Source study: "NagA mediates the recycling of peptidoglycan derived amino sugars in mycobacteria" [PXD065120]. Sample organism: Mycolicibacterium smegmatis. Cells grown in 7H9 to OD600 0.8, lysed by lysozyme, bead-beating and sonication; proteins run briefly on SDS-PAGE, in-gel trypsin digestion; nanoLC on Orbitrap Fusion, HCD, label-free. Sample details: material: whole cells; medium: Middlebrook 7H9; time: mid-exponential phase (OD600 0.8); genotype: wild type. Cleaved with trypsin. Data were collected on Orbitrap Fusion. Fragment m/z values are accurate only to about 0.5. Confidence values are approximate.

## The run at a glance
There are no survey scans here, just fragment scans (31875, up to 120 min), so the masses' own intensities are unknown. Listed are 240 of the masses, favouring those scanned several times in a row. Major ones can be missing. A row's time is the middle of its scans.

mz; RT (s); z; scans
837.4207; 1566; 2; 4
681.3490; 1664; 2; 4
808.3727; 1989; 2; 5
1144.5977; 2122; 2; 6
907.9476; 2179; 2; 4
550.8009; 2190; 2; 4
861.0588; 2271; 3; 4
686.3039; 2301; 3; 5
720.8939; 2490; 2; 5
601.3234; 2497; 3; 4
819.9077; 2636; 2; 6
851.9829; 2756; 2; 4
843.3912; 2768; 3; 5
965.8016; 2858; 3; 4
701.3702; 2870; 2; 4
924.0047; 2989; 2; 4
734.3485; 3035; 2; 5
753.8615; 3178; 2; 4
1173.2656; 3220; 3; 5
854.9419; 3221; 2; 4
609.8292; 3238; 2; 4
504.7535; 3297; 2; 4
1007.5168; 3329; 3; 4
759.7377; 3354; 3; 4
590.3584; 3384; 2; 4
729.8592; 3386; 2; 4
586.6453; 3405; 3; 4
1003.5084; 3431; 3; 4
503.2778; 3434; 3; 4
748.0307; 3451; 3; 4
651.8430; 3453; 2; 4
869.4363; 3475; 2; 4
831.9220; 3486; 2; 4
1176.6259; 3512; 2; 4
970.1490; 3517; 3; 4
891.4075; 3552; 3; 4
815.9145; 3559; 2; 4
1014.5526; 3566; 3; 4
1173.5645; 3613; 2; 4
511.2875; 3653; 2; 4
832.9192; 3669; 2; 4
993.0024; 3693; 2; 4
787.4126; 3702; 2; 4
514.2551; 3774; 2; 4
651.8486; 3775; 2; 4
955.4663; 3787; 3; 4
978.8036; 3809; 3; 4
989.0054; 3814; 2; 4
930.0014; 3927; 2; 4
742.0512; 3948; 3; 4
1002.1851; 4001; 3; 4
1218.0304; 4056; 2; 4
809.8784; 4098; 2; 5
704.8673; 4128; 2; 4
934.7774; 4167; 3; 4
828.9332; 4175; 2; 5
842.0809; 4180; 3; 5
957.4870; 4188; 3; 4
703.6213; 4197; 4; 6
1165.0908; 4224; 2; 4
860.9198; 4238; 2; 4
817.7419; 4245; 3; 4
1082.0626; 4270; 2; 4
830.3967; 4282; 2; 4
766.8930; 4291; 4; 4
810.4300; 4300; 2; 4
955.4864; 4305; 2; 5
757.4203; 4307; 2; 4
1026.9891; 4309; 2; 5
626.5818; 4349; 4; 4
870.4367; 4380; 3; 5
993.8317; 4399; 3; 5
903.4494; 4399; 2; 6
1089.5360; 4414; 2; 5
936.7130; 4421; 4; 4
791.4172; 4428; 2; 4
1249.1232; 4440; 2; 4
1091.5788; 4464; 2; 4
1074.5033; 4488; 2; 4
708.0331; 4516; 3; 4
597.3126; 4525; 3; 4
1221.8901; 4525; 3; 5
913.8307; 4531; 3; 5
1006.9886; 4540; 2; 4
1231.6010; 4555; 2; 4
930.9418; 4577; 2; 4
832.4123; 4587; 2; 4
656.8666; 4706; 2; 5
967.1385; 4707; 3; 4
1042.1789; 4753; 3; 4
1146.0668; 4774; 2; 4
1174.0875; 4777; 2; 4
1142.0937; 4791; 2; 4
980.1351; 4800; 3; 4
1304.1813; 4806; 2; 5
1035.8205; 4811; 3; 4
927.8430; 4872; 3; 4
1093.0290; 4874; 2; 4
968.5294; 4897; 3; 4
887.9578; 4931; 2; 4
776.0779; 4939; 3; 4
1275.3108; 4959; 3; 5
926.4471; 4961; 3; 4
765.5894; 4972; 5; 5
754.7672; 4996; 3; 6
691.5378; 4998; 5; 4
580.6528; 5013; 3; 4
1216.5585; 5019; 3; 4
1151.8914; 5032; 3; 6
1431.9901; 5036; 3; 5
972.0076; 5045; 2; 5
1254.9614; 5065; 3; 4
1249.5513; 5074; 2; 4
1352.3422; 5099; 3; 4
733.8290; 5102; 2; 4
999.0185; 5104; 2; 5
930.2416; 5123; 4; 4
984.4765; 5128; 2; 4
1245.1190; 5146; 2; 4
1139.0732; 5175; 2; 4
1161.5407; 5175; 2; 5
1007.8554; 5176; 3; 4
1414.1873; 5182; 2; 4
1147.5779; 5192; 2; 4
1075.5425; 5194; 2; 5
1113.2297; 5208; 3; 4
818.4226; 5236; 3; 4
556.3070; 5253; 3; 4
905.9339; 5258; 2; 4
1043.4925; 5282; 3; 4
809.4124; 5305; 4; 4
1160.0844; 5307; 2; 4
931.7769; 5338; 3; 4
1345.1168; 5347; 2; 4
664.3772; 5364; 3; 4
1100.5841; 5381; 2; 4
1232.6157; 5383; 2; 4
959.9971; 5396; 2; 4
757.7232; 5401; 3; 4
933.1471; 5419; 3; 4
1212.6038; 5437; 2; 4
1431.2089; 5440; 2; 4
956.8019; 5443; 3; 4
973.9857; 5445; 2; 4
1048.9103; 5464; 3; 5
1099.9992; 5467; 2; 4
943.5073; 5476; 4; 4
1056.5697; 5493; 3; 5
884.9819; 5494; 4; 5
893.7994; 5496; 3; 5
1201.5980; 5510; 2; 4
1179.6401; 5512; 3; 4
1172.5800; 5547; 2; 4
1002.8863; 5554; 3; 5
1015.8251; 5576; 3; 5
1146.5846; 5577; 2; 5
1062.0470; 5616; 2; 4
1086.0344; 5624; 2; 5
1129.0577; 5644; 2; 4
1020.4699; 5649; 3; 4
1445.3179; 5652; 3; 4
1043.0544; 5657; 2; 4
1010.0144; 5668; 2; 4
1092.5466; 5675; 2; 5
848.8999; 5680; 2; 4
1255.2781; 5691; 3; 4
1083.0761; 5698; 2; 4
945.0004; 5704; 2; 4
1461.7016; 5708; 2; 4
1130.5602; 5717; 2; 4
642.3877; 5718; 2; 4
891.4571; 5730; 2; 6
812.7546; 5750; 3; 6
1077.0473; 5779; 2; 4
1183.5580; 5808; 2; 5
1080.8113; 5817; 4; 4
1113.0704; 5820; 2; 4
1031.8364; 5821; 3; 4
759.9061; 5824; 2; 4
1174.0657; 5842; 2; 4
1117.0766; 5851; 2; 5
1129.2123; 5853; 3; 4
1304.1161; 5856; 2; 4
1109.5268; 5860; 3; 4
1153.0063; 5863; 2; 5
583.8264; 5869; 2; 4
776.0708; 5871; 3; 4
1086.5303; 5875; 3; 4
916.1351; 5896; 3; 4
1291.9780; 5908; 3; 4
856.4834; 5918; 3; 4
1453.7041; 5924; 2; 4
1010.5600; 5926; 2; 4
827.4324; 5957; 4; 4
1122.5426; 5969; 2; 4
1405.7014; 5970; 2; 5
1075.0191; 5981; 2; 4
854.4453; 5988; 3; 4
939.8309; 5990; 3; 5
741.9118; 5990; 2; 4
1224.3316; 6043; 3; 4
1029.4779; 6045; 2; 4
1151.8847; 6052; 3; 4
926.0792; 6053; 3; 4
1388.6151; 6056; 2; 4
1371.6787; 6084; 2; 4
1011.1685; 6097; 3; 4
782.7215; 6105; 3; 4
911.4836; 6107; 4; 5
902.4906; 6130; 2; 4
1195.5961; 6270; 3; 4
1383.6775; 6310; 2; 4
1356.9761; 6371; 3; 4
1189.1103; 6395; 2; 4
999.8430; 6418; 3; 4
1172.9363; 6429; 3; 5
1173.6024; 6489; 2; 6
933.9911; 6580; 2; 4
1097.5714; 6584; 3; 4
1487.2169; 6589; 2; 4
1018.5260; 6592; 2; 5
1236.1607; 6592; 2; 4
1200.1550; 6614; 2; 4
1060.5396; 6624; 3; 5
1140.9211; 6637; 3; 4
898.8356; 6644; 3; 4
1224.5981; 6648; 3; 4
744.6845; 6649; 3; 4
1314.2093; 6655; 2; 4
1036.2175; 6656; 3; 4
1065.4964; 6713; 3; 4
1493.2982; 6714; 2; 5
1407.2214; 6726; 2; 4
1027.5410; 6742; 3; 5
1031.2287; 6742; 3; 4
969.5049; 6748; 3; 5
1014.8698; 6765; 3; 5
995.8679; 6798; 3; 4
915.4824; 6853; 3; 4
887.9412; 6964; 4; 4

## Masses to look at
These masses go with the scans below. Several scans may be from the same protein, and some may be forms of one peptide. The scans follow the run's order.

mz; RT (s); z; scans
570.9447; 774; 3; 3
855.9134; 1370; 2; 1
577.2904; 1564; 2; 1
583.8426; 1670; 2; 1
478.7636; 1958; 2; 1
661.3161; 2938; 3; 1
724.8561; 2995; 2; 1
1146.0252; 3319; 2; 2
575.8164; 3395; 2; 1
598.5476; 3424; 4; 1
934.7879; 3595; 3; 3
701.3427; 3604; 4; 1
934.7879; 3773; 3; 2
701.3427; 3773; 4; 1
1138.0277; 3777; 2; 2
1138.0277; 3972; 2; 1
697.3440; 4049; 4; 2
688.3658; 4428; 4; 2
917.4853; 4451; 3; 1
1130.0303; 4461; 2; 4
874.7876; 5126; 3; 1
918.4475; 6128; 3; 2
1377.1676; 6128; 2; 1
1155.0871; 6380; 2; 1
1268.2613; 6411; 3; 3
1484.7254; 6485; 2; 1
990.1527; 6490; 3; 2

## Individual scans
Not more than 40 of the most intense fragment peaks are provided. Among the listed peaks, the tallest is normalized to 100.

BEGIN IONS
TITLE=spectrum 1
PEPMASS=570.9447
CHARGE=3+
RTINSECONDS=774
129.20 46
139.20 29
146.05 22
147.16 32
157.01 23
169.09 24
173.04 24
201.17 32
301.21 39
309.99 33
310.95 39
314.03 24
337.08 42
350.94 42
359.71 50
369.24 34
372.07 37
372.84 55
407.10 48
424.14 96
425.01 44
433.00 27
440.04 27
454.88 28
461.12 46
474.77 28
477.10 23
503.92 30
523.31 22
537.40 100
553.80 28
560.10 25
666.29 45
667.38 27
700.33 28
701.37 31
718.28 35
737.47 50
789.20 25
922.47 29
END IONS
Interpretation: GHHEVGTAGQAEINYK, probability 99%
Explained peaks:
147.16 y1
309.99 y2
314.03 b3-H2O
359.71 b7++
369.24 y6++
424.14 y3
461.12 b4
523.31 b11++
537.40 y4
560.10 b5
666.29 y5
700.33 b7-H2O
701.37 b14++
718.28 b7
737.47 y6
789.20 b8
922.47 y8

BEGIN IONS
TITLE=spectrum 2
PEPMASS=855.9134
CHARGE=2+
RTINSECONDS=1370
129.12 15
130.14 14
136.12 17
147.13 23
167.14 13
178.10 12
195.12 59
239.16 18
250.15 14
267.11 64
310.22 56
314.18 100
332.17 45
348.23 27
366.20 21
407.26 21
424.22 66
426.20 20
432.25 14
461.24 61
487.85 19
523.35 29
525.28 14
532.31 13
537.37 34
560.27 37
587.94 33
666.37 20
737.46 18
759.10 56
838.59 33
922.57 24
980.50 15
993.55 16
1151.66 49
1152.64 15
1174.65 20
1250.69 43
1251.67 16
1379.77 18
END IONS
Same neutral mass as scan 1, at another charge, but 10 min later. Recurring here: scan 1's b11++, y1, y2, y3, y4, y5, y6 and y8.
Interpretation: GHHEVGTAGQAEINYK, probability 99%
Explained peaks:
129.12 y1-H2O
136.12 Y immonium
147.13 y1
167.14 a2
178.10 b2-NH3
195.12 b2
310.22 y2
314.18 b3-H2O
332.17 b3
407.26 y3-NH3
424.22 y3
461.24 b4
487.85 b10++
523.35 b11++
532.31 a5
537.37 y4
560.27 b5
587.94 b12++
666.37 y5
737.46 y6
759.10 y14++
922.57 y8
993.55 y9
1151.66 y11
1152.64 y11 13C
1174.65 b12
1250.69 y12
1251.67 y12 13C
1379.77 y13

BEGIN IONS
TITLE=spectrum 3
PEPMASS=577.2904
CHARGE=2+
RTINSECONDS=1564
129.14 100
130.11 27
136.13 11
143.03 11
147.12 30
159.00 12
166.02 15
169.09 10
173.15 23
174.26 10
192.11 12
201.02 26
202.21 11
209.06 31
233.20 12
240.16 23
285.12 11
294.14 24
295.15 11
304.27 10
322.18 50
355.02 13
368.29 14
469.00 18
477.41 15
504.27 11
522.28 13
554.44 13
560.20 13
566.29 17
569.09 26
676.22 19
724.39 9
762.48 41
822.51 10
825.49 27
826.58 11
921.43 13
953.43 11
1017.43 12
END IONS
Interpretation: AEKTSDDIFK, probability 99%
Explained peaks:
129.14 y1-H2O
147.12 y1
173.15 a2
201.02 b2
294.14 y2
477.41 y8++
504.27 y4-H2O or b9++
522.28 y4
724.39 y6
825.49 y7
826.58 y7 13C
953.43 y8

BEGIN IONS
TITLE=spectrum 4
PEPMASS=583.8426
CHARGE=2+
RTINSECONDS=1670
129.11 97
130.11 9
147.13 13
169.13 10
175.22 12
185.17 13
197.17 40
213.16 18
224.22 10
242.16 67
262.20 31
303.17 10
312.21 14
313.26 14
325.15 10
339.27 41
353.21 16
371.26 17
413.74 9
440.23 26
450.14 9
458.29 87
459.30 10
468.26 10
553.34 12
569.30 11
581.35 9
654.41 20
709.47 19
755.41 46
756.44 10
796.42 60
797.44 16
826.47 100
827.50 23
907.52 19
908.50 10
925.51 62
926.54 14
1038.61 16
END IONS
Interpretation: KIEPLQPVDK, probability 99%
Explained peaks:
129.11 y1-H2O
147.13 y1
224.22 b2-H2O
242.16 b2
262.20 y2
353.21 b3-H2O
371.26 b3
440.23 y4-H2O or a4
458.29 y4
459.30 y4 13C
468.26 b4
569.30 y5-NH3
581.35 b5
709.47 b6
796.42 y7
797.44 y7 13C
907.52 y8-H2O
925.51 y8
926.54 y8 13C
1038.61 y9

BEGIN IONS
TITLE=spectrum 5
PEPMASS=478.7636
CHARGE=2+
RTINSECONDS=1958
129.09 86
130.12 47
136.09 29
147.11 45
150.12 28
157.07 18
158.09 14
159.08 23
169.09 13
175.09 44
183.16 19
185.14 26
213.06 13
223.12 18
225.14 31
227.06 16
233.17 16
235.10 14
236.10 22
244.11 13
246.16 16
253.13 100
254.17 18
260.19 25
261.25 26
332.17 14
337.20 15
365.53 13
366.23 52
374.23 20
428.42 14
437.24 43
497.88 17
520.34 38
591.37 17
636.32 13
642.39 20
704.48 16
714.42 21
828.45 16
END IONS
Interpretation: DHLAPYLK, probability 99%
Explained peaks:
129.09 y1-H2O
136.09 Y immonium
147.11 y1
225.14 a2
235.10 b2-H2O
253.13 b2
260.19 y2
366.23 b3
437.24 b4
520.34 y4
591.37 y5
704.48 y6

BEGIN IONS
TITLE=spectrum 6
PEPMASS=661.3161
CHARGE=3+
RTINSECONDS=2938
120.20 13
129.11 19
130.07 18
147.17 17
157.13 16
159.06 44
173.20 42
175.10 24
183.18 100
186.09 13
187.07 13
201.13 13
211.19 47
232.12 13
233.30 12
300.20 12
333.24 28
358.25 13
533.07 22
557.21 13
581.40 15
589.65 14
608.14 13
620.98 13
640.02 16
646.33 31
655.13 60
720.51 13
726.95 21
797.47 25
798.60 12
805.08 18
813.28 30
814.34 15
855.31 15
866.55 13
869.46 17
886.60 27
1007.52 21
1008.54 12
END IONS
Interpretation: PLFGDNGSGMHAHQSLWK, probability 90%
Explained peaks:
120.20 F immonium
129.11 y1-H2O
147.17 y1
159.06 W immonium
183.18 a2
211.19 b2
333.24 y2
358.25 b3
557.21 b11++
726.95 y13++
813.28 y15++
869.46 y7
886.60 y16++

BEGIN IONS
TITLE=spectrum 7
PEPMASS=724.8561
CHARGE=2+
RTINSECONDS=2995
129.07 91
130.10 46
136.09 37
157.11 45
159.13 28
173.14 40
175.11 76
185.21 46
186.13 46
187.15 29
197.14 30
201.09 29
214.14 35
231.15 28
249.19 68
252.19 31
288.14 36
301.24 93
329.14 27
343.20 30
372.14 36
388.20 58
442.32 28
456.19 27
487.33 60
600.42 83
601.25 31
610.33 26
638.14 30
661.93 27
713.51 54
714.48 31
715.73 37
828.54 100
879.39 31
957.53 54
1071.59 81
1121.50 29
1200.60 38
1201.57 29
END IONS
Interpretation: M[Oxidation]TENEDILVNVR, probability 99%
Explained peaks:
157.11 y1-H2O
175.11 y1
231.15 b2-H2O
249.19 b2
388.20 y3
487.33 y4
600.42 y5
601.25 y5 13C
713.51 y6
714.48 y6 13C
715.73 p-H2O++
828.54 y7
957.53 y8
1071.59 y9
1200.60 y10
1201.57 y10 13C

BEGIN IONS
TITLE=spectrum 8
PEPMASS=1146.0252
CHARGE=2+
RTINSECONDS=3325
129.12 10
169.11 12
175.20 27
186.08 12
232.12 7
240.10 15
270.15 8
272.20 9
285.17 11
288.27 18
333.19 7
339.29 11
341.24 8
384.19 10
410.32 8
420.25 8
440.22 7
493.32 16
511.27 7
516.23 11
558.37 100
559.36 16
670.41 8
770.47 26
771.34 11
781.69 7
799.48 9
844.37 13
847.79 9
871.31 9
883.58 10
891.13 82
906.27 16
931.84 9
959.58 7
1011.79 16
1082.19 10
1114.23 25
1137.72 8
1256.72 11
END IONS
Interpretation: GFQSIHESDM[Oxidation]M[Oxidation]LLPDPNTAR, probability 90%
Explained peaks:
175.20 y1
333.19 b3
420.25 b4
516.23 b5-NH3
558.37 y5
559.36 y5 13C
670.41 b6
770.47 y7
771.34 y7 13C
799.48 b7
883.58 y8

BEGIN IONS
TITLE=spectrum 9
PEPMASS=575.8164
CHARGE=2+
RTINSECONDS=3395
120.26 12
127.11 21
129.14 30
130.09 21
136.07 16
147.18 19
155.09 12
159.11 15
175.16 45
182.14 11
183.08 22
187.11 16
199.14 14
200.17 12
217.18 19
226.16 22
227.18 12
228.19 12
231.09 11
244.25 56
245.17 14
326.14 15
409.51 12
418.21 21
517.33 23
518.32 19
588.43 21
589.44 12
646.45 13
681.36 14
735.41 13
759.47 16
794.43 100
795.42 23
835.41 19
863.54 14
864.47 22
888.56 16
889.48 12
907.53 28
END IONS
Interpretation: RVEFFDLPK, probability 90%
Explained peaks:
120.26 F immonium
129.14 a1
147.18 y1
226.16 y2-H2O
228.19 a2
244.25 y2
794.43 b6
795.42 b6 13C
907.53 b7

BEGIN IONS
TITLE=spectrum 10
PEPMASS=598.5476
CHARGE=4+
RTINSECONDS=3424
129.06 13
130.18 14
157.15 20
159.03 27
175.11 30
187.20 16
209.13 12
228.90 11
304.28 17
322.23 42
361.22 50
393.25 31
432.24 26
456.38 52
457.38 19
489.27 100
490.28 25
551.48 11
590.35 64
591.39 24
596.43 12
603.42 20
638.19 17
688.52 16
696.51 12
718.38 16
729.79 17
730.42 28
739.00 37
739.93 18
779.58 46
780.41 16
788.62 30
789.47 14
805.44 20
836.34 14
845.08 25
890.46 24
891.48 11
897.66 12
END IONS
Interpretation: ALHAWENDDSVHTVLLTGAGER, probability 99%
Explained peaks:
157.15 a2 or y1-H2O
159.03 W immonium
175.11 y1
304.28 y2
322.23 b3
361.22 y3
393.25 b4
432.24 y4
489.27 y5
490.28 y5 13C
590.35 y6
591.39 y6 13C
688.52 b12++
739.00 b13++
779.58 b14-H2O++
788.62 b14++
805.44 b7-NH3
845.08 b15++

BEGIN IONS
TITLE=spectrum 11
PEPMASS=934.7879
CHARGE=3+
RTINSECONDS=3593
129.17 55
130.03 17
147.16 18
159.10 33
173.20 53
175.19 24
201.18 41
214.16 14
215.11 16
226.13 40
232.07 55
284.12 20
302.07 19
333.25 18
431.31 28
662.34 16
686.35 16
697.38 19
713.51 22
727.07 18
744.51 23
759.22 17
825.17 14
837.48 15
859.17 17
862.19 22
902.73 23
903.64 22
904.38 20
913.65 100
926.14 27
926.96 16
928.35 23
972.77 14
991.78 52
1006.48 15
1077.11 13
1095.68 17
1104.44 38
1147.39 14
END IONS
Compared with scan 6, the neutral mass is about 820.42 Da heavier. Recurring here: scan 6's y1, y2 and y13++.
Interpretation: TVTFM[Oxidation]PKPLFGDNGSGMHAHQSLWK, probability 90%
Explained peaks:
129.17 y1-H2O
147.16 y1
159.10 W immonium
173.20 a2
201.18 b2
284.12 b3-H2O
302.07 b3
333.25 y2
431.31 b4-H2O
727.07 y13++
991.78 y18++
1006.48 y8
1104.44 y20++

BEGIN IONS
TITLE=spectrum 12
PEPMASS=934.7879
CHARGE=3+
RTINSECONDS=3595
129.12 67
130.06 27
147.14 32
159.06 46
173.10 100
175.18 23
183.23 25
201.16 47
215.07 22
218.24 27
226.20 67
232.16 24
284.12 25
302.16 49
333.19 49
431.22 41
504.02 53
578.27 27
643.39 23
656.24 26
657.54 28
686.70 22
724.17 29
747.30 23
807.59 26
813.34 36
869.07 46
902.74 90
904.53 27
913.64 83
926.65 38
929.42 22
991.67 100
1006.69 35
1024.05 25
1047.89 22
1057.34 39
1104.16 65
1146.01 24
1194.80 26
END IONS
The same precursor as scan 11 and at about the same time. Shared peaks include that scan's b2, b3, y1, y2, y8, y18++ and y20++.
Interpretation: TVTFM[Oxidation]PKPLFGDNGSGMHAHQSLWK, probability 90%
Explained peaks:
129.12 y1-H2O
147.14 y1
159.06 W immonium
173.10 a2
201.16 b2
284.12 b3-H2O
302.16 b3
333.19 y2
431.22 b4-H2O
504.02 y8++
578.27 b5-H2O
643.39 y5-H2O
813.34 y15++
991.67 y18++
1006.69 y8
1104.16 y20++

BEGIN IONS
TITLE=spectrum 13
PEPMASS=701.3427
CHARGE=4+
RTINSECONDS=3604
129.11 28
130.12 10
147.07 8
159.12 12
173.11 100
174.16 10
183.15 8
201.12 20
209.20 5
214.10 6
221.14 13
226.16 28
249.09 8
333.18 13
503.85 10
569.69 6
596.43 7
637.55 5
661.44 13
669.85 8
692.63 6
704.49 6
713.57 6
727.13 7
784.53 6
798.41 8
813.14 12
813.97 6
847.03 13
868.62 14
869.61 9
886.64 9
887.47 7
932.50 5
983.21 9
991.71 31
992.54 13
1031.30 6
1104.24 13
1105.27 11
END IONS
The same neutral mass as scan 11, at another charge and at about the same time. The peaks in common include scan 11's b2, y1, y2, y13++, y18++ and y20++.
Interpretation: TVTFM[Oxidation]PKPLFGDNGSGMHAHQSLWK, probability 99%
Explained peaks:
129.11 y1-H2O
147.07 y1
159.12 W immonium
173.11 a2
183.15 b2-H2O
201.12 b2
333.18 y2
503.85 y8++
596.43 b5
669.85 y12++
727.13 y13++
784.53 y14++
798.41 y6
813.14 y15++
886.64 y16++
991.71 y18++
1104.24 y20++

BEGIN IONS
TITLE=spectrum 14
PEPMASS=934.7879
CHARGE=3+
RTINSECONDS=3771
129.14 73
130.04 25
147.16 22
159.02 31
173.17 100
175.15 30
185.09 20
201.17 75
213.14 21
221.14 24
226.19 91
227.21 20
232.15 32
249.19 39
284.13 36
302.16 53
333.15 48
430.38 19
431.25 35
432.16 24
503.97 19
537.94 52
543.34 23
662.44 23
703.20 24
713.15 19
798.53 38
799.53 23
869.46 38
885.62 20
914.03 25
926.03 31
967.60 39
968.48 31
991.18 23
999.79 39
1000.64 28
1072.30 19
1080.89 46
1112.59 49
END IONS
The same precursor as scan 11, but 3 min later. A modification may sit on another residue here, which would move the fragments between the two sites. Shared peaks include scan 11's b2, b3, y1 and y2.
Interpretation: TVTFMPKPLFGDNGSGM[Oxidation]HAHQSLWK, probability 60%; or TVTFM[Oxidation]PKPLFGDNGSGMHAHQSLWK, probability 25%
Explained peaks (first sequence):
129.14 y1-H2O
147.16 y1
159.02 W immonium
173.17 a2
201.17 b2
284.13 b3-H2O
302.16 b3
333.15 y2
431.25 b4-H2O
503.97 y8++
798.53 y6
799.53 y6 13C
869.46 y7
885.62 y16-H2O++
967.60 b18++
999.79 y18++

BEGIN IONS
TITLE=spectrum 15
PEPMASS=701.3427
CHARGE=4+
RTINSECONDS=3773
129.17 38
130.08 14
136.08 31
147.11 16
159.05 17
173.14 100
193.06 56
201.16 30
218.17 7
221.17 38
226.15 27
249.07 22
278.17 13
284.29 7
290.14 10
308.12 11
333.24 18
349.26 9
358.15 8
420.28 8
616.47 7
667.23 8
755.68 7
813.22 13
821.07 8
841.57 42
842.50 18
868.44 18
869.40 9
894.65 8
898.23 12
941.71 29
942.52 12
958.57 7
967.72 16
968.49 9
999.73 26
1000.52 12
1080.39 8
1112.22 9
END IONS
Same precursor as scan 13, but 3 min later. A modification may sit on another residue here, which would move the fragments between the two sites. Recurring here: that scan's b2, y1 and y2.
Interpretation: TVTFMPKPLFGDNGSGM[Oxidation]HAHQSLWK, probability 70%; or TVTFM[Oxidation]PKPLFGDNGSGMHAHQSLWK, probability 20%
Explained peaks (first sequence):
129.17 y1-H2O
147.11 y1
159.05 W immonium
173.14 a2
201.16 b2
284.29 b3-H2O
333.24 y2
821.07 y15++
868.44 y23+++
894.65 y16++
958.57 b18-H2O++
967.72 b18++
999.73 y18++
1112.22 y20++

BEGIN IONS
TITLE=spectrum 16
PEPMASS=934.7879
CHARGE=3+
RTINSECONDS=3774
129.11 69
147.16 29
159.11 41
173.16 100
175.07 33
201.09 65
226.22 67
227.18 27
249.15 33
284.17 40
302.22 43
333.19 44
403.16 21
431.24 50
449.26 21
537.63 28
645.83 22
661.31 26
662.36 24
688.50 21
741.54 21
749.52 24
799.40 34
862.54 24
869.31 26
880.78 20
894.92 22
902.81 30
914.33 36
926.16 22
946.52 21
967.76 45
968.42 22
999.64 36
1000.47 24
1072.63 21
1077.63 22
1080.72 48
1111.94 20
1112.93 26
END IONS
The same precursor as scan 11, but 3 min later. A modification may sit on another residue here, which would move the fragments between the two sites. The peaks in common include that scan's b2, b3, y1 and y2.
Interpretation: TVTFMPKPLFGDNGSGM[Oxidation]HAHQSLWK, probability 90%
Explained peaks:
129.11 y1-H2O
147.16 y1
159.11 W immonium
173.16 a2
201.09 b2
284.17 b3-H2O
302.22 b3
333.19 y2
403.16 b7++
431.24 b4-H2O
449.26 b4
661.31 y5
869.31 y7
967.76 b18++
999.64 y18++
1111.94 y20++

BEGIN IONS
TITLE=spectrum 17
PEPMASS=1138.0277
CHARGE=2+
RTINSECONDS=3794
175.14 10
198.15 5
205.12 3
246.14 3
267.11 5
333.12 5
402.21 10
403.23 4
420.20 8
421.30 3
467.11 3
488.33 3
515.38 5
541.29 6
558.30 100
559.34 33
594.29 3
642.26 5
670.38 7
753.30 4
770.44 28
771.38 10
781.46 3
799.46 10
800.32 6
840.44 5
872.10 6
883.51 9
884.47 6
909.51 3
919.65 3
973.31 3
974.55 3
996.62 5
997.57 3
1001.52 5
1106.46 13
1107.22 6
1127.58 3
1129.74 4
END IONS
Compared with scan 8, the neutral mass is about 15.99 Da lighter. Shared peaks include scan 8's b3, b4, b6, b7, y1, y5, y7 and y8.
Interpretation: GFQSIHESDM[Oxidation]MLLPDPNTAR, probability 85%; or GFQSIHESDMM[Oxidation]LLPDPNTAR, probability 15%
Explained peaks (first sequence):
175.14 y1
205.12 b2
246.14 y2
333.12 b3
402.21 b4-H2O
420.20 b4
421.30 b4 13C
515.38 b5-H2O
541.29 y5-NH3
558.30 y5
559.34 y5 13C
670.38 b6
770.44 y7
781.46 b7-H2O
799.46 b7
800.32 b7 13C
872.10 y15++
883.51 y8
884.47 y8 13C
996.62 y9
997.57 y9 13C
1001.52 b9
1127.58 y10

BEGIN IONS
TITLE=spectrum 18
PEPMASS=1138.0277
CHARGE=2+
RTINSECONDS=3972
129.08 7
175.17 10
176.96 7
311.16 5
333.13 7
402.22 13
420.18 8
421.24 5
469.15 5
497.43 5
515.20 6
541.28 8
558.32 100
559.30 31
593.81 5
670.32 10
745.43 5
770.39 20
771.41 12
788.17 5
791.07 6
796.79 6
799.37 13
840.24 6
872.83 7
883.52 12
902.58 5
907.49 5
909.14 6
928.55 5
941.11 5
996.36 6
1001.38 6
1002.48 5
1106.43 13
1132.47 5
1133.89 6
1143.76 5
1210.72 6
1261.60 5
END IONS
The same precursor as scan 17, but 3 min later. A modification may sit on another residue here, which would move the fragments between the two sites. Recurring here: that scan's b4, b6, b7, b9, y1, y5, y7 and y8.
Interpretation: GFQSIHESDMM[Oxidation]LLPDPNTAR, probability 90%; or GFQSIHESDM[Oxidation]MLLPDPNTAR, probability 10%
Explained peaks (first sequence):
175.17 y1
176.96 a2
333.13 b3
402.22 b4-H2O
420.18 b4
515.20 b5-H2O
541.28 y5-NH3
558.32 y5
559.30 y5 13C
670.32 b6
770.39 y7
799.37 b7
883.52 y8
928.55 y16++
1001.38 b9
1132.47 b10
1261.60 b11-H2O

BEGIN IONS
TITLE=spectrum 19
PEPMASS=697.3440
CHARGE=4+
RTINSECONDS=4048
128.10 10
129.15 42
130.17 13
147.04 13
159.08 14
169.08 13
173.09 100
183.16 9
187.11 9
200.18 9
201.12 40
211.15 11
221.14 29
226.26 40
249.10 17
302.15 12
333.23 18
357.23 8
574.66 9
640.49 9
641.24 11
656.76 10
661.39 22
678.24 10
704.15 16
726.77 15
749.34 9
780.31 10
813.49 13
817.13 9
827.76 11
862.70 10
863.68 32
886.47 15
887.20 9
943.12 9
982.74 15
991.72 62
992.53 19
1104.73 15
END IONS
Relative to scan 13, this peptide measures about 15.99 Da lighter. The peaks in common include that scan's b2, y1, y2, y13++, y16++ and y18++.
Interpretation: TVTFMPKPLFGDNGSGMHAHQSLWK, probability 99%
Explained peaks:
129.15 y1-H2O
147.04 y1
159.08 W immonium
173.09 a2
183.16 b2-H2O
201.12 b2
302.15 b3
333.23 y2
641.24 y11++
661.39 y5
704.15 y19+++
726.77 y13++
886.47 y16++
943.12 y17++
991.72 y18++

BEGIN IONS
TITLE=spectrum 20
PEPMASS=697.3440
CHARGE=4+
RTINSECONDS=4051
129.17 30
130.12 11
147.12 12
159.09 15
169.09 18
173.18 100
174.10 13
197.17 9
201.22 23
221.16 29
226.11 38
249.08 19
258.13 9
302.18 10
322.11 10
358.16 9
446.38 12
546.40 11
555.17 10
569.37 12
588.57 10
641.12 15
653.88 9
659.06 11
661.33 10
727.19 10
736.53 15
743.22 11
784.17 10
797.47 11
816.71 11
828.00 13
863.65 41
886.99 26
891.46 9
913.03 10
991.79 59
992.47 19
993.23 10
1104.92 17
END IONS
The same precursor as scan 19 and at about the same time. Recurring here: that scan's b2, b3, y1, y5, y13++ and y18++.
Interpretation: TVTFMPKPLFGDNGSGMHAHQSLWK, probability 90%
Explained peaks:
129.17 y1-H2O
147.12 y1
159.09 W immonium
173.18 a2
201.22 b2
302.18 b3
446.38 y3
569.37 y9++
659.06 b12-H2O++
661.33 y5
727.19 y13++
736.53 y20+++
816.71 b16-H2O++
991.79 y18++

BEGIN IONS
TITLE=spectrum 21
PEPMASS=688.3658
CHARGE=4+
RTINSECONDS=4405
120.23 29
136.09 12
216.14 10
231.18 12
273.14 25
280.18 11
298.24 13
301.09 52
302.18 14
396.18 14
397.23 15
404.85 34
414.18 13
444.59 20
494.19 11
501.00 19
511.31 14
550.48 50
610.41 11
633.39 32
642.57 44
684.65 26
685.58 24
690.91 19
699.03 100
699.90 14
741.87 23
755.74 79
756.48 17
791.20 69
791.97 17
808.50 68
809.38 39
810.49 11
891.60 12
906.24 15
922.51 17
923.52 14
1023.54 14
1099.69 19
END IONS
Interpretation: HYIGGILHHAPSLLAFTNPTVNSYK, probability 99%
Explained peaks:
120.23 F immonium
136.09 Y immonium
273.14 a2
301.09 b2
396.18 b3-H2O
397.23 y3
404.85 y7++
414.18 b3
494.19 y4-NH3
511.31 y4
550.48 b10++
610.41 y5
633.39 b12-H2O++
642.57 b12++
699.03 b13++
755.74 b14++
791.20 b15++
808.50 y7
809.38 y7 13C
891.60 b8
906.24 b17-H2O++
922.51 y8
1023.54 y9
1099.69 b10

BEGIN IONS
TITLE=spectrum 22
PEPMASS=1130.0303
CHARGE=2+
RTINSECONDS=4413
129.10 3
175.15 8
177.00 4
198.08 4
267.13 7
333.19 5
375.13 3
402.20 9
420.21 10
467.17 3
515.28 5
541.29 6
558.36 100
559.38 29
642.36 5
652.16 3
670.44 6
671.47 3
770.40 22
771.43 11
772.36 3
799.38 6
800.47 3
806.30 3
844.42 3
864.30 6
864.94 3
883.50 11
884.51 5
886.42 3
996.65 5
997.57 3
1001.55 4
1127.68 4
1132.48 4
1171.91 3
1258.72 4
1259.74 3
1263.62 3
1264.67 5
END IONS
Against scan 17, this peptide measures about 15.99 Da lighter. Recurring here: scan 17's b7, b9, y1, y5, y7, y8, y9 and y10.
Interpretation: GFQSIHESDMMLLPDPNTAR, probability 99%
Explained peaks:
175.15 y1
177.00 a2
333.19 b3
402.20 b4-H2O
420.21 b4
515.28 b5-H2O
541.29 y5-NH3
558.36 y5
559.38 y5 13C
642.36 a6
670.44 b6
671.47 b6 13C
770.40 y7
799.38 b7
800.47 b7 13C
883.50 y8
884.51 y8 13C
886.42 b8
996.65 y9
997.57 y9 13C
1001.55 b9
1127.68 y10
1132.48 b10
1258.72 y11
1259.74 y11 13C
1263.62 b11

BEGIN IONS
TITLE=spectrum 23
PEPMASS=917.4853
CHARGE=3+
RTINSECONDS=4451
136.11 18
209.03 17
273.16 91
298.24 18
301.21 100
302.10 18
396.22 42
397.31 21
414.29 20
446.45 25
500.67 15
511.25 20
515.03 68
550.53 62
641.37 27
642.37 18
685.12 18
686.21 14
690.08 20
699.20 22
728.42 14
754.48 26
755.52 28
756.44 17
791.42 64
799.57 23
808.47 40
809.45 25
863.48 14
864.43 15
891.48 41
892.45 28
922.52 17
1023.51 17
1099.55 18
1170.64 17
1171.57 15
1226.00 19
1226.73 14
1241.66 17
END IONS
The same neutral mass as scan 21, at another charge. Recurring here: scan 21's b10, b10++, b13++, b14++, y4, y7, y8 and y9.
Interpretation: HYIGGILHHAPSLLAFTNPTVNSYK, probability 99%
Explained peaks:
136.11 Y immonium
273.16 a2
301.21 b2
396.22 b3-H2O
414.29 b3
446.45 b8++
511.25 y4
515.03 b9++
550.53 b10++
641.37 b6
690.08 b13-H2O++
699.20 b13++
754.48 b7
755.52 b14++
791.42 b15++ or y7-NH3
808.47 y7
809.45 y7 13C
864.43 b16++
891.48 b8
892.45 b8 13C
922.52 y8
1023.51 y9
1099.55 b10
1170.64 y10
1171.57 y10 13C
1226.00 y23++
1241.66 y11

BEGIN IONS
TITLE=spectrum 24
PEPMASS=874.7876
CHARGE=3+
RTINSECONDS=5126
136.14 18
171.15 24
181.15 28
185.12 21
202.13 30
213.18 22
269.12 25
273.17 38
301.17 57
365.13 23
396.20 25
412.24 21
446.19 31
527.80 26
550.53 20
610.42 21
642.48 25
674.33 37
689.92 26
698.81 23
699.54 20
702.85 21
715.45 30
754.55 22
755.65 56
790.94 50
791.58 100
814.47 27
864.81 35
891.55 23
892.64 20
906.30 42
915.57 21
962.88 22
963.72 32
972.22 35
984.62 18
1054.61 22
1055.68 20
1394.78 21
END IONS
Compared with scan 23, this peptide measures about 128.09 Da lighter. Shared peaks include scan 23's b2, b7, b8, b8++, b10++, b13++, b14++ and b16++.
Interpretation: HYIGGILHHAPSLLAFTNPTVNSY, probability 99%
Explained peaks:
136.14 Y immonium
269.12 y2
273.17 a2
301.17 b2
365.13 y3-H2O
396.20 b3-H2O
446.19 b8++
527.80 b15+++
550.53 b10++
610.42 b17+++
642.48 b12++
689.92 b13-H2O++
698.81 b13++
754.55 b7
755.65 b14++
790.94 b15++
814.47 b23+++
864.81 b16++
891.55 b8
906.30 b17-H2O++
972.22 b18++

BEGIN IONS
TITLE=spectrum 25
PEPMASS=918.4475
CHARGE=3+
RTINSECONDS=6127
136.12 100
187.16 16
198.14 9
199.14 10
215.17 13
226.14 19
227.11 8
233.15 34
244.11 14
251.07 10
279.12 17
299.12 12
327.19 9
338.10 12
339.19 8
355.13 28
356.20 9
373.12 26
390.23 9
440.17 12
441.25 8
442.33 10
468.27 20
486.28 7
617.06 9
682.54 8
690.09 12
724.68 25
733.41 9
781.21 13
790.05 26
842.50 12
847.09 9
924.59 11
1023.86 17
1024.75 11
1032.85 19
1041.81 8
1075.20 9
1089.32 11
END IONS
Interpretation: ENEIMPIQIRPHPYEFSLYYDV, probability 90%
Explained peaks:
136.12 Y immonium
215.17 y2-H2O
226.14 b2-H2O
233.15 y2
244.11 b2
355.13 b3-H2O
356.20 b3-H2O 13C
373.12 b3
468.27 b4-H2O
486.28 b4
617.06 b5 or b15+++
924.59 b15++
1041.81 b17++
1089.32 b18-H2O++

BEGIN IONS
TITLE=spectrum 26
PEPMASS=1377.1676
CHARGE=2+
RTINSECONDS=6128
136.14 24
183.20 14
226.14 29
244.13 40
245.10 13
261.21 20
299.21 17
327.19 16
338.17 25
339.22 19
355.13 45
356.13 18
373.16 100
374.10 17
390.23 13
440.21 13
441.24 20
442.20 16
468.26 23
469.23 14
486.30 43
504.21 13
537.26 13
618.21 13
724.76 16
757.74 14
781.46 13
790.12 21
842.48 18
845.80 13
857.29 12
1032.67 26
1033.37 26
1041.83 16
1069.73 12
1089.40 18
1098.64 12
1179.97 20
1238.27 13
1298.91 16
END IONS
The same neutral mass as scan 25, at another charge and at about the same time. Shared peaks include scan 25's b2, b3, b4 and b17++.
Interpretation: ENEIMPIQIRPHPYEFSLYYDV, probability 60%
Explained peaks:
136.14 Y immonium
226.14 b2-H2O
244.13 b2
355.13 b3-H2O
373.16 b3
374.10 b3 13C
468.26 b4-H2O
486.30 b4
1041.83 b17++

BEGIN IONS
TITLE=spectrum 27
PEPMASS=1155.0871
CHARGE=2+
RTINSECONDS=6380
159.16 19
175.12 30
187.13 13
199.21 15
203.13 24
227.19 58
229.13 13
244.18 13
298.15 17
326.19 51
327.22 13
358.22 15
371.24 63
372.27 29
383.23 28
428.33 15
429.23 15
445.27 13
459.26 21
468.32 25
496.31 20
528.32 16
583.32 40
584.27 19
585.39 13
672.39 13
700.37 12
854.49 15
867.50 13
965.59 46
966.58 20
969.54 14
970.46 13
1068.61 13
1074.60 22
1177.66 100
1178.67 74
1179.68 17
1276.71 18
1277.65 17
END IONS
Interpretation: MAMPEVGIGFVPDVGGTYLLSR, probability 60%
Explained peaks:
175.12 y1 or a2
203.13 b2
244.18 y2-H2O
358.22 y3-NH3
965.59 y9
966.58 y9 13C
1177.66 y11
1178.67 y11 13C
1276.71 y12
1277.65 y12 13C

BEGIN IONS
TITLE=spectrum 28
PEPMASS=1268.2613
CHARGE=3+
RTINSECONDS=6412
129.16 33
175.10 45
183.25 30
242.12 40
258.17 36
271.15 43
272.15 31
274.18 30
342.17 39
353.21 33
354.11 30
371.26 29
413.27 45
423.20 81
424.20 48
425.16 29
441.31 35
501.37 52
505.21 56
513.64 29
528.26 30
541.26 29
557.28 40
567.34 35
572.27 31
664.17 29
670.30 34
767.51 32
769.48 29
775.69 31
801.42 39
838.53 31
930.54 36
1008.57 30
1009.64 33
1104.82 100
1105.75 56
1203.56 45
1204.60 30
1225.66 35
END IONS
Interpretation: FC[Carbamidomethyl]DLPGVVQHFSIPASAFDESVFEDGLAFDGSSVR, probability 60%
Explained peaks:
175.10 y1
274.18 y2
423.20 b3
505.21 y5
767.51 y7
838.53 y8
1008.57 y10

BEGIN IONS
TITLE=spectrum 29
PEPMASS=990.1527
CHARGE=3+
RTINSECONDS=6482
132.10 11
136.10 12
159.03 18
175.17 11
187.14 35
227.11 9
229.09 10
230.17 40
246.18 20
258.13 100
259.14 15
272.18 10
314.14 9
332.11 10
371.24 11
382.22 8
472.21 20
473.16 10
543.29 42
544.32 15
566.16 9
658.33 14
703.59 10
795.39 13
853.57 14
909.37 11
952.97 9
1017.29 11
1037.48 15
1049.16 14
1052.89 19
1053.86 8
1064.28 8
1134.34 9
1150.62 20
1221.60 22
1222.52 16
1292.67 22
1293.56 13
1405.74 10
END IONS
Interpretation: AWIDESYAGATVADILAALQNHDAPEAR, probability 99%
Explained peaks:
136.10 Y immonium
159.03 W immonium
175.17 y1
229.09 y2-NH3
230.17 a2
246.18 y2
258.13 b2
272.18 y5++
371.24 b3
472.21 y4
543.29 y5
544.32 y5 13C
658.33 y6
703.59 y13++
795.39 y7
909.37 y8
952.97 y18++
1017.29 y20++
1037.48 y9
1052.89 y21++
1134.34 y22++
1150.62 y10
1221.60 y11
1222.52 y11 13C
1292.67 y12
1293.56 y12 13C
1405.74 y13

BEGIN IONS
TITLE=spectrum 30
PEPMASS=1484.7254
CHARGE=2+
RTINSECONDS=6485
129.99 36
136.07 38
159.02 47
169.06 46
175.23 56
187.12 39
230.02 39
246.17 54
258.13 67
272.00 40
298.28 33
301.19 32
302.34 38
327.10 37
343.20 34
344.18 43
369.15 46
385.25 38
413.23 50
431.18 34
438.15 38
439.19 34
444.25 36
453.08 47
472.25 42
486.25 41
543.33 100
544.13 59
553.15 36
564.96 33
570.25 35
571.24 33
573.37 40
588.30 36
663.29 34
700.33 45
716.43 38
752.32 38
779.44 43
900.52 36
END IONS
Same neutral mass as scan 29, at another charge and at about the same time. Recurring here: that scan's b2, y1, y2, y4 and y5.
Interpretation: AWIDESYAGATVADILAALQNHDAPEAR, probability 60%
Explained peaks:
136.07 Y immonium
159.02 W immonium
175.23 y1
246.17 y2
258.13 b2
343.20 a3
472.25 y4
486.25 b4
543.33 y5

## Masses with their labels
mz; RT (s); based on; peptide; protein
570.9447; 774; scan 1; GHHEVGTAGQAEINYK; glnA
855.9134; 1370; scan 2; GHHEVGTAGQAEINYK; glnA
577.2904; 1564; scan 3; AEKTSDDIFK; glnA
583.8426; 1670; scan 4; KIEPLQPVDK; glnA
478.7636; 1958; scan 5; DHLAPYLK; AMP-dependent synthetase and ligase (A0R3Z5)
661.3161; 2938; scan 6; PLFGDNGSGMHAHQSLWK; glnA
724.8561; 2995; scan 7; M[Oxidation]TENEDILVNVR; echA9
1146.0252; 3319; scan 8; GFQSIHESDM[Oxidation]M[Oxidation]LLPDPNTAR; glnA
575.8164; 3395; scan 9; RVEFFDLPK; AMP-dependent synthetase and ligase (A0R3Z5)
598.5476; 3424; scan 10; ALHAWENDDSVHTVLLTGAGER; echA9
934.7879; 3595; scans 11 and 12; TVTFM[Oxidation]PKPLFGDNGSGMHAHQSLWK; glnA
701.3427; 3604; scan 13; TVTFM[Oxidation]PKPLFGDNGSGMHAHQSLWK; glnA
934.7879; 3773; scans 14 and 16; TVTFMPKPLFGDNGSGM[Oxidation]HAHQSLWK; glnA
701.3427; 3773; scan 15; TVTFMPKPLFGDNGSGM[Oxidation]HAHQSLWK (site uncertain); glnA
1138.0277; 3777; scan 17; GFQSIHESDM[Oxidation]MLLPDPNTAR (site uncertain); glnA
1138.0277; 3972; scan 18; GFQSIHESDMM[Oxidation]LLPDPNTAR (site uncertain); glnA
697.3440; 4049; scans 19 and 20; TVTFMPKPLFGDNGSGMHAHQSLWK; glnA
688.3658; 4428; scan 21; HYIGGILHHAPSLLAFTNPTVNSYK; glnA
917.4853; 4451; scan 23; HYIGGILHHAPSLLAFTNPTVNSYK; glnA
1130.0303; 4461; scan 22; GFQSIHESDMMLLPDPNTAR; glnA
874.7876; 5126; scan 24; HYIGGILHHAPSLLAFTNPTVNSY; glnA
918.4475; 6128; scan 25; ENEIMPIQIRPHPYEFSLYYDV; glnA
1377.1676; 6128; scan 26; ENEIMPIQIRPHPYEFSLYYDV (uncertain); glnA, if the peptide is right
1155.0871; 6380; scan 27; MAMPEVGIGFVPDVGGTYLLSR (uncertain); echA9, if the peptide is right
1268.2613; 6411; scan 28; FC[Carbamidomethyl]DLPGVVQHFSIPASAFDESVFEDGLAFDGSSVR (uncertain); glnA, if the peptide is right
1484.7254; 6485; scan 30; AWIDESYAGATVADILAALQNHDAPEAR (uncertain); echA9, if the peptide is right
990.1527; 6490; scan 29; AWIDESYAGATVADILAALQNHDAPEAR; echA9

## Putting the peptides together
- Scans 1, 2, 3, 4, 6, 8, 11, 12, 13, 14, 15, 16, 17, 18, 19, 20, 21, 22, 23, 24 and 25: 9 peptides of Glutamine synthetase (glnA, A0R079). These scans cover residues 2-11, 60-79, 216-231, 259-283, 304-328, 394-403 and 457-478 of its 478 residues. Scans 26 and 28 may belong here too.
- Scans 5 and 9: 2 peptides of AMP-dependent synthetase and ligase (MSMEG_5650, A0R3Z5). These scans cover residues 508-515 and 518-526 of its 562 residues.
- Scans 7, 10 and 29: 3 peptides of 3-hydroxyisobutyryl-CoA hydrolase (echA9, I7GDU3). These scans cover residues 1-12, 40-61 and 224-251 of its 348 residues. Scans 27 and 30 may belong here too.